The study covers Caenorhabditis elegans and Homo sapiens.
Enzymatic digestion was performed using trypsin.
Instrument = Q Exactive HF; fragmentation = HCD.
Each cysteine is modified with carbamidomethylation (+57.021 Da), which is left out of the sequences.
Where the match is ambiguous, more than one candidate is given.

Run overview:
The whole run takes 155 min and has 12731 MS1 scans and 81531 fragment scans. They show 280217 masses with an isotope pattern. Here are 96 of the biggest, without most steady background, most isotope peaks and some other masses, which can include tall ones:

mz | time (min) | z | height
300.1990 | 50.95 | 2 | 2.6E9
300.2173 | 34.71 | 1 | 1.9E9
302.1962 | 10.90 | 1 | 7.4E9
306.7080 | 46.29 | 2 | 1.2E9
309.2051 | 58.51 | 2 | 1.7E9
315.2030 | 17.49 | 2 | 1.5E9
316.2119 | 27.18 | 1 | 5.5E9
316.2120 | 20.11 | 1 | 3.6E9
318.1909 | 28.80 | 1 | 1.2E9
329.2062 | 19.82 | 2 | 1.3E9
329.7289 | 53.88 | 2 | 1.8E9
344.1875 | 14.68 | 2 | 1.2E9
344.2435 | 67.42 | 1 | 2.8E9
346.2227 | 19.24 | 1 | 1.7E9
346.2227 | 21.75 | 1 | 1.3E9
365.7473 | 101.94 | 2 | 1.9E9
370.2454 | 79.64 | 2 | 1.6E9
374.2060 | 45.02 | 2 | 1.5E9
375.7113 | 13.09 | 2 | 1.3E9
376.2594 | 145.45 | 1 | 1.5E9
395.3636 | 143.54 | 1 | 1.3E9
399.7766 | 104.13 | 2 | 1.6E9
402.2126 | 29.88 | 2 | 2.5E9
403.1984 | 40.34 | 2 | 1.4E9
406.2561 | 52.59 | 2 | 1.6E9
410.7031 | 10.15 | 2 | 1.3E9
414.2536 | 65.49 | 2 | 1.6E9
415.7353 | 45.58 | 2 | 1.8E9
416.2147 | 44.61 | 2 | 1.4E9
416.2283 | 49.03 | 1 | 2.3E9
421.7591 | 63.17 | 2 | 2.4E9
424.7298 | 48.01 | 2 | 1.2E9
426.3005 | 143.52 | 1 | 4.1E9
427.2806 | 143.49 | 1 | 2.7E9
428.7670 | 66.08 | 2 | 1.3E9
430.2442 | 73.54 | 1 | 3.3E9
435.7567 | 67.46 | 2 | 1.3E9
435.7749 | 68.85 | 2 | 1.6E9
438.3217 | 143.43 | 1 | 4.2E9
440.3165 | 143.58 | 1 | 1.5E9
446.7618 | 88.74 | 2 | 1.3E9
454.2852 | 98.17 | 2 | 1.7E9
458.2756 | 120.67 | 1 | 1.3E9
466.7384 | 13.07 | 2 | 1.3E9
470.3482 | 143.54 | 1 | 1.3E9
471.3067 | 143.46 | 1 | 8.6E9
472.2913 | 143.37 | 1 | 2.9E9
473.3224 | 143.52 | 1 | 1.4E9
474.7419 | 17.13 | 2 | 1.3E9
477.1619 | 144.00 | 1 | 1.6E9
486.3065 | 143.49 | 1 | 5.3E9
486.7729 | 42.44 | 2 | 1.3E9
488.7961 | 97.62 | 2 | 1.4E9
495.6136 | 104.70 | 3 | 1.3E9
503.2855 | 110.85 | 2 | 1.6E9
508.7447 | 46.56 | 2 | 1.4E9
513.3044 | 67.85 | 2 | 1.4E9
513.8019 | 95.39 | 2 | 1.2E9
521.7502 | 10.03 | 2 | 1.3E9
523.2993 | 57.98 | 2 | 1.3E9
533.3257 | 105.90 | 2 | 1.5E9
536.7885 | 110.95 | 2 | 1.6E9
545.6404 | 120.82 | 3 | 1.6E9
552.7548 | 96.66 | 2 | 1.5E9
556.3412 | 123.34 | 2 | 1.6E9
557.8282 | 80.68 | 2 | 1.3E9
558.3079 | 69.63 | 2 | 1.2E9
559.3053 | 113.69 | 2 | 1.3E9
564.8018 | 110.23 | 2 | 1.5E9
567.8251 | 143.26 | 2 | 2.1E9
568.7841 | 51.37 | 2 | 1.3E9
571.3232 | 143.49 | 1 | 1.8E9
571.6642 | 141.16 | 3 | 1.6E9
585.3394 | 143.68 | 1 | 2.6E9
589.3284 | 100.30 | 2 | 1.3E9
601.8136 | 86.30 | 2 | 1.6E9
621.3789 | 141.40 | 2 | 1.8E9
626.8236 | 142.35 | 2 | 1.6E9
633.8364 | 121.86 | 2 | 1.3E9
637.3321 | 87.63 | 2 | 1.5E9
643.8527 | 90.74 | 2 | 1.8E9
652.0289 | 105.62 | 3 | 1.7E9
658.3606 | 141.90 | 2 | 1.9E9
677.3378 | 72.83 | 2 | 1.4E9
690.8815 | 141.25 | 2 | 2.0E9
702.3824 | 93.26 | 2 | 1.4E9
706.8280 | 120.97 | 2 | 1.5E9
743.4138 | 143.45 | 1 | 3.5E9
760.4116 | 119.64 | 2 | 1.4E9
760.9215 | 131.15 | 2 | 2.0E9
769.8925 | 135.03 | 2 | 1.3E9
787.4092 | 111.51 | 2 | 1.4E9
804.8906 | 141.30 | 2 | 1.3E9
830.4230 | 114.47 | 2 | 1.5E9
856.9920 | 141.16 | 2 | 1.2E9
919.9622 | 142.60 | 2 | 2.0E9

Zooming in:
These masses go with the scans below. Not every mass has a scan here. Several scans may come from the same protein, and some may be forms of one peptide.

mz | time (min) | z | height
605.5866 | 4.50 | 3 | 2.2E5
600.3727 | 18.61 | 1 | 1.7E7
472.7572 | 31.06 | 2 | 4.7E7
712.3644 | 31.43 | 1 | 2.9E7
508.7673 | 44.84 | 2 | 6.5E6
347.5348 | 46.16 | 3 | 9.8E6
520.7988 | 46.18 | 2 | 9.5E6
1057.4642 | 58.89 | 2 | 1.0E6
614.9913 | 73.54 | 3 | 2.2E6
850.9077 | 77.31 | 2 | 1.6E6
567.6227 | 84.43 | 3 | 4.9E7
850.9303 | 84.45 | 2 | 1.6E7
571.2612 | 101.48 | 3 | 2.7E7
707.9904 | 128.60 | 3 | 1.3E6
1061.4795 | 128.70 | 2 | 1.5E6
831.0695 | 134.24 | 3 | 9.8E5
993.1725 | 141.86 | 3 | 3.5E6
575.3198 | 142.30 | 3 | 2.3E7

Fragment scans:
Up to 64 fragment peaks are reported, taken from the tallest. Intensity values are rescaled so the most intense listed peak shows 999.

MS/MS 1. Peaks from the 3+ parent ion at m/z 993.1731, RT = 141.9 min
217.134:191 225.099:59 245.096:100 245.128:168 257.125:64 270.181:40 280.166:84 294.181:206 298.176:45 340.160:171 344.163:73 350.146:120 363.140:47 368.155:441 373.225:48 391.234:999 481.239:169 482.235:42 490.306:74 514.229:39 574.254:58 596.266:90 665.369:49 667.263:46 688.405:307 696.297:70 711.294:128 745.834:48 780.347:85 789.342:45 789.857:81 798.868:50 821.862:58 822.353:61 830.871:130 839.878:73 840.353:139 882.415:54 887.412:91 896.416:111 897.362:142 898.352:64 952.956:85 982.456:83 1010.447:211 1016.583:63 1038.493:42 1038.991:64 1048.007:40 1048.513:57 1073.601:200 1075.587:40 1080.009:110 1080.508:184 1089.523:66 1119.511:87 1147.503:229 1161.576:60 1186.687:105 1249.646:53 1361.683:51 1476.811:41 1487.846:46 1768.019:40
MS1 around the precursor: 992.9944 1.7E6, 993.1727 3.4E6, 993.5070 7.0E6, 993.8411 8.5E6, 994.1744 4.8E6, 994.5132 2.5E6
Explained peaks:
- 294.181: y2 +FK
- 391.234: y3 +P
- 490.306: y4 +V
- 688.405: y6 +PT
- 1016.583: y10
- 1073.601: y11 +G
- 1186.687: y12 +L
- 1487.846: y15 +STL
- 368.155: b3 +(+42.01)-TSH
- 481.239: b4 +L
- 596.266: b5 +D
- 711.294: b6 +D
- 897.362: b8 +EG
- 1010.447: b9 +L
- 1147.503: b10 +H
- 574.254: b10²⁺
- 696.297: b12²⁺ +PM(+15.99)
- 745.834: b13²⁺ +V
- 789.342: b14²⁺ +S
- 839.878: b15²⁺ +T
- 896.416: b16²⁺ +L
- 952.956: b17²⁺ +L
- 1038.493: b20²⁺ +GGG
- 373.225: y3-H2O
- 350.146: b3-H2O
- 780.347: b14-H2O²⁺
- 830.871: b15-H2O²⁺
- 887.412: b16-H2O²⁺
- 1080.009: b21-H2O²⁺
- 340.160: a3
- 982.456: a9
- 1119.511: a10
- 217.134: PF-CO internal
- 225.099: SH internal
- 245.096: PM(+15.99) internal
- 245.128: PF internal
- 280.166: PTV-H2O internal
- 298.176: PTV internal
- 344.163: PM(+15.99)V internal
- 1038.991: b20²⁺ isotope
- 1080.508: b21-H2O²⁺ isotope
ID: (+42.01)-TSHLDDEGLHPM(+15.99)VSTLLGGGTLPTVPFK (very strong)

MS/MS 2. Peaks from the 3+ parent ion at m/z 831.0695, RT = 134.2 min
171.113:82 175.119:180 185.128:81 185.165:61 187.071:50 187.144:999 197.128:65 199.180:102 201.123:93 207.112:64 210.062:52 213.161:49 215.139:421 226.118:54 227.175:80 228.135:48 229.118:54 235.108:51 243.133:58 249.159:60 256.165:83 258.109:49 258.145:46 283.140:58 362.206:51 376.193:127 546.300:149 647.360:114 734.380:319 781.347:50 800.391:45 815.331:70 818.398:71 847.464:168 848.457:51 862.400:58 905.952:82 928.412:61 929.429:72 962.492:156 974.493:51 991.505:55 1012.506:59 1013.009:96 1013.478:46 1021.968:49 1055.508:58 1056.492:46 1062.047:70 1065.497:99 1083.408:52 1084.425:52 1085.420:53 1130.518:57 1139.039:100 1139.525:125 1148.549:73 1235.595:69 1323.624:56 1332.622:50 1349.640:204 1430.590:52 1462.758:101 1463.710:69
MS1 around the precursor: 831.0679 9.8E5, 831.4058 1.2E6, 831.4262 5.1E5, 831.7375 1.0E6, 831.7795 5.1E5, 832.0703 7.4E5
Explained peaks:
- 175.119: y1 +R
- 376.193: y3 +SN
- 546.300: y5 +GI
- 734.380: y7 +ST
- 847.464: y8 +I
- 962.492: y9 +D
- 1148.549: y10 +W
- 1235.595: y11 +S
- 1349.640: y12 +N
- 800.391: y14²⁺ +HI
- 1021.968: y19²⁺
- 1065.497: y20²⁺ +S
- 1139.039: y21²⁺ +F
- 215.139: b2 +TL
- 362.206: b3 +F
- 1332.622: y12-NH3
- 1013.478: y19-NH3²⁺
- 1056.492: y20-H2O²⁺
- 1130.518: y21-NH3²⁺
- 197.128: b2-H2O
- 187.144: a2
- 171.113: GI internal
- 187.071: AD internal
- 201.123: IS internal
- 207.112: FS-CO internal
- 228.135: IN internal
- 229.118: DI internal
- 235.108: FS internal
- 258.109: ADA internal
- 258.145: GIS internal
ID: TLFSADAEGHINSWDISTGISNR (very strong)

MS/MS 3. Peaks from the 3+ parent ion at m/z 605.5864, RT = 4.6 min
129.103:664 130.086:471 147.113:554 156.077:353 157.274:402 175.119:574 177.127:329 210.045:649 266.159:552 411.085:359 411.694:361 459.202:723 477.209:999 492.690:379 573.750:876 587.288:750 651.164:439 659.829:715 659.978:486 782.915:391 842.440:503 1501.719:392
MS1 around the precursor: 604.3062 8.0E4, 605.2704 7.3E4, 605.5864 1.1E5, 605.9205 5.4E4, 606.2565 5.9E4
Explained peaks: no assignments
ID: unidentified

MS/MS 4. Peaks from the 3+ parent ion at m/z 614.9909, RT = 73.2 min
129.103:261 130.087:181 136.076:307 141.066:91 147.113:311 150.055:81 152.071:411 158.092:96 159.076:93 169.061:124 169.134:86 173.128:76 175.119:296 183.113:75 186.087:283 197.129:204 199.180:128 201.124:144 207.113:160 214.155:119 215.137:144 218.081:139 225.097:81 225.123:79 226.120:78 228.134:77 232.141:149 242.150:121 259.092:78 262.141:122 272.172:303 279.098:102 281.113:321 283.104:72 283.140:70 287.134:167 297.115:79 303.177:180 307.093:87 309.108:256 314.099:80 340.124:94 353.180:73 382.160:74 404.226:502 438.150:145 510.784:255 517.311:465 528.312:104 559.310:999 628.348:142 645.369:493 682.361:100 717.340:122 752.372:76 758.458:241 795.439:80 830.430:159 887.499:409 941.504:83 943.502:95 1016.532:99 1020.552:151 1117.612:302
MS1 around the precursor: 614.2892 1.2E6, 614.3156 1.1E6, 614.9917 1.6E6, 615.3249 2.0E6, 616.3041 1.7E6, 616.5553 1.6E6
Explained peaks:
- 175.119: y1 +R
- 682.361: y5
- 795.439: y6 +L
- 1020.552: y8 +PQ
- 510.784: y8²⁺
- 1117.612: y9 +P
- 559.310: y9²⁺
- 186.087: b2 +AN
- 169.061: b2-NH3
- 283.104: b3-NH3
- 340.124: b4-NH3
- 158.092: a2
ID: ANNGQQLPPQLHEQLR (strong)

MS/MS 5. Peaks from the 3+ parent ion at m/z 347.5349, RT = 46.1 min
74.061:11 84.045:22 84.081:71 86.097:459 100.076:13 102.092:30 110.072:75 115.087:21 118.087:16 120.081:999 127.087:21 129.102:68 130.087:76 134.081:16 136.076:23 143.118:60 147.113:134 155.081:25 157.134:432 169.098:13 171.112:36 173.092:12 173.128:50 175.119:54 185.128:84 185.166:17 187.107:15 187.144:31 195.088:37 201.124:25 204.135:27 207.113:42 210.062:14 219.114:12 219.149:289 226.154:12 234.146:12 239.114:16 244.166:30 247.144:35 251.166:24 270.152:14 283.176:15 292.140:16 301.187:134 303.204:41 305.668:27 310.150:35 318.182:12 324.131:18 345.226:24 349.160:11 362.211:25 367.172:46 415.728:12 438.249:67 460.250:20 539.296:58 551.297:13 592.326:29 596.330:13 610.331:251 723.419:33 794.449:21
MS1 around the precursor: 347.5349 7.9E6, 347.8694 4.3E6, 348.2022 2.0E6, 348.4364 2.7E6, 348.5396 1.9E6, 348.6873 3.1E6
Explained peaks:
- 147.113: y1 +K
- 74.061: y1²⁺
- 244.166: y2 +P
- 301.187: y3 +G
- 438.249: y4 +H
- 539.296: y5 +T
- 270.152: y5²⁺
- 610.331: y6 +A
- 305.668: y6²⁺
- 723.419: y7 +I
- 362.211: y7²⁺
- 794.449: y8 +A
- 247.144: b2 +FV
- 318.182: b3 +A
- 129.102: y1-H2O
- 130.087: y1-NH3
- 226.154: y2-H2O
- 283.176: y3-H2O
- 592.326: y6-H2O
- 219.149: a2
- 127.087: GP-CO internal
- 143.118: VA-CO internal
- 155.081: GP internal
- 157.134: AI-CO internal
- 171.112: VA internal
- 173.092: AT internal
- 185.128: AI internal
- 195.088: HG internal
- 239.114: TH internal
- 292.140: HGP internal
- 310.150: ATH internal
- 367.172: ATHG internal
- 84.081: Imm-K-NH3
- 86.097: Imm-L/I
- 110.072: Imm-H
- 120.081: Imm-F
ID: FVAIATHGPK (very strong)

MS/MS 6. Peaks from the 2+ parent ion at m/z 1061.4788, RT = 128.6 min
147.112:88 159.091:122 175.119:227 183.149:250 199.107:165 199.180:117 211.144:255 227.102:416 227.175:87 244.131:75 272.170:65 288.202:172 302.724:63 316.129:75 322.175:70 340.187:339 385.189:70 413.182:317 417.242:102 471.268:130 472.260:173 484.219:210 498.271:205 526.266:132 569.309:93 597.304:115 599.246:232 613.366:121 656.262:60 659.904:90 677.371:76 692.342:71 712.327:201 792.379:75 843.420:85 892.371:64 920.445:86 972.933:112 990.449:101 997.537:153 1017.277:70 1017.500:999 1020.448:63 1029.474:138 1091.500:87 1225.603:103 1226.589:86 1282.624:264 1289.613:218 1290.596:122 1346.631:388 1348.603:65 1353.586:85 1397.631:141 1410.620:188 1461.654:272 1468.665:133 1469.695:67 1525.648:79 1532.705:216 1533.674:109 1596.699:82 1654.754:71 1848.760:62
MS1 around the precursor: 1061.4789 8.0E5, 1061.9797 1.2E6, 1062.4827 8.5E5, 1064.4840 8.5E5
Explained peaks:
- 175.119: y1 +R
- 288.202: y2 +L
- 417.242: y3 +E
- 677.371: y5 +M(+15.99)I
- 1353.586: y11
- 1410.620: y12 +G
- 1525.648: y13 +D
- 1596.699: y14 +A
- 211.144: b2 +LP
- 340.187: b3 +E
- 526.266: b4 +W
- 597.304: b5 +A
- 712.327: b6 +D
- 613.366: y5-CH4SO
- 843.420: y7-CH4SO
- 990.449: y8-CH4SO
- 1091.500: y9-CH4SO
- 1346.631: y12-CH4SO
- 1461.654: y13-CH4SO
- 322.175: b3-H2O
- 183.149: a2
- 498.271: a4
- 569.309: a5
- 1029.474: precursor-CH4SO²⁺
- 413.182: PEW internal
- 484.219: PEWA internal
- 599.246: PEWAD internal
- 656.262: PEWADG internal
- 159.091: Imm-W
ID: LPEWADGPTTM(+15.99)DDM(+15.99)IELR (very strong)

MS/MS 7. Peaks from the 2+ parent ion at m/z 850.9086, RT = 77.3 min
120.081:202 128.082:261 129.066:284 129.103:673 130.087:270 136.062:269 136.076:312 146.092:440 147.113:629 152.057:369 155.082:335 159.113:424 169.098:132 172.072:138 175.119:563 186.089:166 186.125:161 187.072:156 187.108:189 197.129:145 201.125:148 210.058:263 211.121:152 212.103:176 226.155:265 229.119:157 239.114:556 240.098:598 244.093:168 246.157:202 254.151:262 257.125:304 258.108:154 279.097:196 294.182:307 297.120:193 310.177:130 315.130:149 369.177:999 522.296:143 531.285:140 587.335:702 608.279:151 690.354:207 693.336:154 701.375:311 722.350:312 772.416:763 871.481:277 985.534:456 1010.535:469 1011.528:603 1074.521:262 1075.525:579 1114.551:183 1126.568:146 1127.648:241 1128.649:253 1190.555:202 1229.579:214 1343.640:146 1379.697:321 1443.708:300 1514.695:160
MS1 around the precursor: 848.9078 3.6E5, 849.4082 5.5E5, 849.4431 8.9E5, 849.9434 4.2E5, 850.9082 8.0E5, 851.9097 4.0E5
Explained peaks:
- 175.119: y1 +R
- 246.157: y2 +A
- 587.335: y5 +PML
- 701.375: y6 +N
- 772.416: y7 +A
- 871.481: y8 +V
- 985.534: y9 +N
- 1343.640: y12 +NDE
- 1514.695: y15 +GGG
- 187.108: b2 +SV
- 169.098: b2-H2O
- 159.113: a2
- 172.072: GGG internal
ID: SVGGGNDENVANPMLAR (very strong)

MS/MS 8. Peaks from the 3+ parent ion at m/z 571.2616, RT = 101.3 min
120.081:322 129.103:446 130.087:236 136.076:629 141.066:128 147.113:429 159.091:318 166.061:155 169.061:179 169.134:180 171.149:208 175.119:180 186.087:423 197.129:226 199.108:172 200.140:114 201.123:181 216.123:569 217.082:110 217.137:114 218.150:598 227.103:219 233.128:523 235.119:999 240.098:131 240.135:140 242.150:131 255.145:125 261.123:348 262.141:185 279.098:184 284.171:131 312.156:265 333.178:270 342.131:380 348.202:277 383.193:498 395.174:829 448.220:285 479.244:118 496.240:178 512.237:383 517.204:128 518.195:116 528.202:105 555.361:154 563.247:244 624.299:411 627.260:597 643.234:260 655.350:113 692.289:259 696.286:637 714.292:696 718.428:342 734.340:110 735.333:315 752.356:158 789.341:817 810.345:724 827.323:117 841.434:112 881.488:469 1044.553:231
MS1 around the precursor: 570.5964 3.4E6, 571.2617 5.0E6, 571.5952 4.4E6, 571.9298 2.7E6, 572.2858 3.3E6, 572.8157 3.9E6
Explained peaks:
- 147.113: y1 +K
- 262.141: y2 +D
- 448.220: y3 +W
- 563.247: y4 +D
- 692.289: y5 +E
- 789.341: y6 +P
- 395.174: y6²⁺
- 235.119: b2 +PH
- 348.202: b3 +L
- 479.244: b4 +M
- 810.345: b7 +SED
- 129.103: y1-H2O
- 130.087: y1-NH3
- 342.131: PED internal
- 643.234: PEDWD internal
- 159.091: Imm-W
ID: PHLMSEDIPEDWDK (very strong)

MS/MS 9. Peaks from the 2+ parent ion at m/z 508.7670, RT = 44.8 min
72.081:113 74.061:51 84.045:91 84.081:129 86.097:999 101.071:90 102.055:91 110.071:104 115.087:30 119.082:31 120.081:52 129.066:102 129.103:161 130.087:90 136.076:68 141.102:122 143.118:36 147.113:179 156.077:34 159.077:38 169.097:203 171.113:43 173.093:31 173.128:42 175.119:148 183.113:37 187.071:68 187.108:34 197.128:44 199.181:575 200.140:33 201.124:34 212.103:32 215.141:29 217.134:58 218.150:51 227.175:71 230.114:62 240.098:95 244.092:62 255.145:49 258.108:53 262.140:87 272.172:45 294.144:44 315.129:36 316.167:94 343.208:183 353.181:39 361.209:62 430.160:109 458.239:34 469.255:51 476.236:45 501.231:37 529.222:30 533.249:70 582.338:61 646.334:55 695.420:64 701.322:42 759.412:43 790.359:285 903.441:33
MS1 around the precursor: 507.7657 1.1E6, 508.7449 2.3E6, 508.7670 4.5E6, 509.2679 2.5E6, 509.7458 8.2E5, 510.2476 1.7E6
Explained peaks:
- 147.113: y1 +K
- 262.140: y2 +D
- 361.209: y3 +V
- 476.236: y4 +D
- 790.359: y7 +GEQ
- 903.441: y8 +I
- 227.175: b2 +LI
- 129.103: y1-H2O
- 130.087: y1-NH3
- 199.181: a2
- 143.118: IG-CO internal
- 159.077: GE-CO internal
- 171.113: IG internal
- 187.071: GE internal
- 230.114: EQ-CO internal
- 240.098: EQ-H2O internal
- 244.092: QD internal
- 258.108: EQ internal
- 315.129: GEQ internal
- 430.160: GEQD internal
- 72.081: Imm-V
- 84.045: Imm-E-H2O
- 84.081: Imm-K-NH3
- 86.097: Imm-L/I
- 101.071: Imm-Q
- 102.055: Imm-E
ID: LIGEQDVDK (very strong)

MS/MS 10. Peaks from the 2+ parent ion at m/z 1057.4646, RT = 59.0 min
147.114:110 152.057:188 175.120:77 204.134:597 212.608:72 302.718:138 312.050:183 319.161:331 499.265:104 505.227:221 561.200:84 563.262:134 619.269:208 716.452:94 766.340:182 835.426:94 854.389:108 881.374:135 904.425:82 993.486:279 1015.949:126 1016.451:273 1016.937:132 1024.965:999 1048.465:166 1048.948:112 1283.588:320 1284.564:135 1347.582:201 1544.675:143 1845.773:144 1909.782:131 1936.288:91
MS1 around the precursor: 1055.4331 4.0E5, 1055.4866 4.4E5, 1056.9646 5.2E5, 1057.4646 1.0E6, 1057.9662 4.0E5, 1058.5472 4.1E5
Explained peaks:
- 147.114: y1 +K
- 204.134: y2 +G
- 319.161: y3 +D
- 505.227: y5 +GE
- 619.269: y6 +N
- 766.340: y7 +F
- 881.374: y8 +D
- 904.425: y16²⁺
- 563.262: b5
- 1347.582: b12
- 1909.782: b17
- 499.265: b5-CH4SO
- 1283.588: b12-CH4SO
- 1024.965: precursor-CH4SO²⁺
- 1048.465: precursor-NH3²⁺
ID: ASM(+15.99)TRPENLSEDFNGEDGK at M+1 (very strong)

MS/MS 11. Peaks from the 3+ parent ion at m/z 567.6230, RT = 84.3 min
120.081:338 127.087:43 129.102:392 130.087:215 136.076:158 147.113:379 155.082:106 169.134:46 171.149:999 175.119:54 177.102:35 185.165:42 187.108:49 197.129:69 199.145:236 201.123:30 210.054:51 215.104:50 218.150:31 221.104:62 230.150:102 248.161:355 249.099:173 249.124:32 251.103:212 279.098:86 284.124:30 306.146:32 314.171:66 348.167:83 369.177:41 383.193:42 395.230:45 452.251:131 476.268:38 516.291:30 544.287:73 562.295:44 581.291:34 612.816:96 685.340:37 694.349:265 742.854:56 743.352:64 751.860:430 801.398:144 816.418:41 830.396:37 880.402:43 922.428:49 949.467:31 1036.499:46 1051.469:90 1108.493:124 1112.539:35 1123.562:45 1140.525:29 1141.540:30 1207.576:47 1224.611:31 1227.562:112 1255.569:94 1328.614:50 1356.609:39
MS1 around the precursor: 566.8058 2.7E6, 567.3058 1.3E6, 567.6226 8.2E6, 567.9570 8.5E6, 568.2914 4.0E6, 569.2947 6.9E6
Explained peaks:
- 147.113: y1 +K
- 248.161: y2 +T
- 395.230: y3 +F
- 452.251: y4 +G
- 581.291: y5 +E
- 476.268: y8²⁺ +RTI
- 562.295: y10²⁺ +GD
- 612.816: y11²⁺ +T
- 694.349: y12²⁺ +Y
- 751.860: y13²⁺ +D
- 801.398: y14²⁺ +V
- 199.145: b2 +VV
- 314.171: b3 +D
- 129.102: y1-H2O
- 130.087: y1-NH3
- 230.150: y2-H2O
- 685.340: y12-H2O²⁺
- 742.854: y13-H2O²⁺
- 743.352: y13-NH3²⁺
- 171.149: a2
- 187.108: VD-CO internal
- 215.104: VD internal
- 249.124: FT internal
- 251.103: DY-CO internal
- 279.098: DY internal
- 306.146: GFT internal
- 120.081: Imm-F
- 136.076: Imm-Y
ID: VVDYTGDRTIEGFTK (very strong)

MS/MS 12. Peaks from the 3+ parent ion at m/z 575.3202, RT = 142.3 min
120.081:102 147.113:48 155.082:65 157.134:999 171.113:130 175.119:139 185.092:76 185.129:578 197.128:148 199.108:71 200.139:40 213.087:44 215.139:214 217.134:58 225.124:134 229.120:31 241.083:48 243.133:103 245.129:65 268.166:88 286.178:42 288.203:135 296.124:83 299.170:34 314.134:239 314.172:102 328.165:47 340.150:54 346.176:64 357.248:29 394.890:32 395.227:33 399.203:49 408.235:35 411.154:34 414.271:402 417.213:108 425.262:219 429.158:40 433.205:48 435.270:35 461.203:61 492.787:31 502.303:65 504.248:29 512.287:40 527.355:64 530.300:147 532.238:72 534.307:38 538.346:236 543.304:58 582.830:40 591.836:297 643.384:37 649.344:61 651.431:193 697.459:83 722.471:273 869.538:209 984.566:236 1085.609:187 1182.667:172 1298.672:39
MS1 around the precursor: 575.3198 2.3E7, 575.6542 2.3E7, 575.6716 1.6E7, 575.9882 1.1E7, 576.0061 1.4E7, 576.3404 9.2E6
Explained peaks:
- 175.119: y1 +R
- 288.203: y2 +L
- 425.262: y3 +H
- 538.346: y4 +L
- 651.431: y5 +L
- 722.471: y6 +A
- 869.538: y7 +F
- 435.270: y7²⁺
- 984.566: y8 +D
- 492.787: y8²⁺
- 1085.609: y9 +T
- 543.304: y9²⁺
- 1182.667: y10 +P
- 591.836: y10²⁺
- 649.344: y11²⁺ +D
- 185.129: b2 +AL
- 314.172: b3 +E
- 408.235: y3-NH3
- 534.307: y9-H2O²⁺
- 582.830: y10-H2O²⁺
- 157.134: a2
- 286.178: a3
- 171.113: PT-CO internal
- 185.092: DP-CO internal
- 199.108: PT internal
- 213.087: DP internal
- 215.139: LE-CO internal
- 225.124: LE-H2O internal
- 229.120: LD internal
- 243.133: LE internal
- 296.124: DPT-H2O internal
- 314.134: DPT internal
- 461.203: PTDF internal
- 532.238: PTDFA internal
- 120.081: Imm-F
ID: ALELDPTDFALLHLR (very strong)

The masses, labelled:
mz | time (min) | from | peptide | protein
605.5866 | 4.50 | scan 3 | unassigned | -
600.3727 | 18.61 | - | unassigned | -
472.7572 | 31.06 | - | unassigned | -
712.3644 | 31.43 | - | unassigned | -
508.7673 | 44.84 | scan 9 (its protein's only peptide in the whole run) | LIGEQDVDK | dab-1 (rests on one peptide)
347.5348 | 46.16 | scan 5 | FVAIATHGPK | elo-1
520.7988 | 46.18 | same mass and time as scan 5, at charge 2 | FVAIATHGPK | elo-1
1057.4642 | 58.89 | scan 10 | ASM(+15.99)TRPENLSEDFNGEDGK at M+1 | ifet-1
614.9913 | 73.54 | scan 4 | ANNGQQLPPQLHEQLR | ifet-1
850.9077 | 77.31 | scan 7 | SVGGGNDENVANPMLAR | ifet-1
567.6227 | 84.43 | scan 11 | VVDYTGDRTIEGFTK | pdi-2
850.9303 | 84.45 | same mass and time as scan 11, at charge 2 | VVDYTGDRTIEGFTK | pdi-2
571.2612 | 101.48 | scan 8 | PHLMSEDIPEDWDK | pdi-2
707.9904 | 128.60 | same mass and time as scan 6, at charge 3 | LPEWADGPTTM(+15.99)DDM(+15.99)IELR | ifet-1
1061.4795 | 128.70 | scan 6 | LPEWADGPTTM(+15.99)DDM(+15.99)IELR | ifet-1
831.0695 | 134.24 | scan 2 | TLFSADAEGHINSWDISTGISNR | unc-78
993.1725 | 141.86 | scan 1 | (+42.01)-TSHLDDEGLHPM(+15.99)VSTLLGGGTLPTVPFK | ifet-1
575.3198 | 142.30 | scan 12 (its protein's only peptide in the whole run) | ALELDPTDFALLHLR | rmd-1 (rests on one peptide)

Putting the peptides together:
- Scans 1, 4, 6, 7 and 10: 5 peptides of Translational repressor ifet-1 (ifet-1, Q20898). These scans cover residues 2-29, 44-62, 198-215, 340-356 and 491-506 of its 761 residues.
- Scans 8 and 11: 2 peptides of Protein disulfide-isomerase 2 (pdi-2, Q17770). These scans cover residues 349-362 and 449-463 of its 493 residues.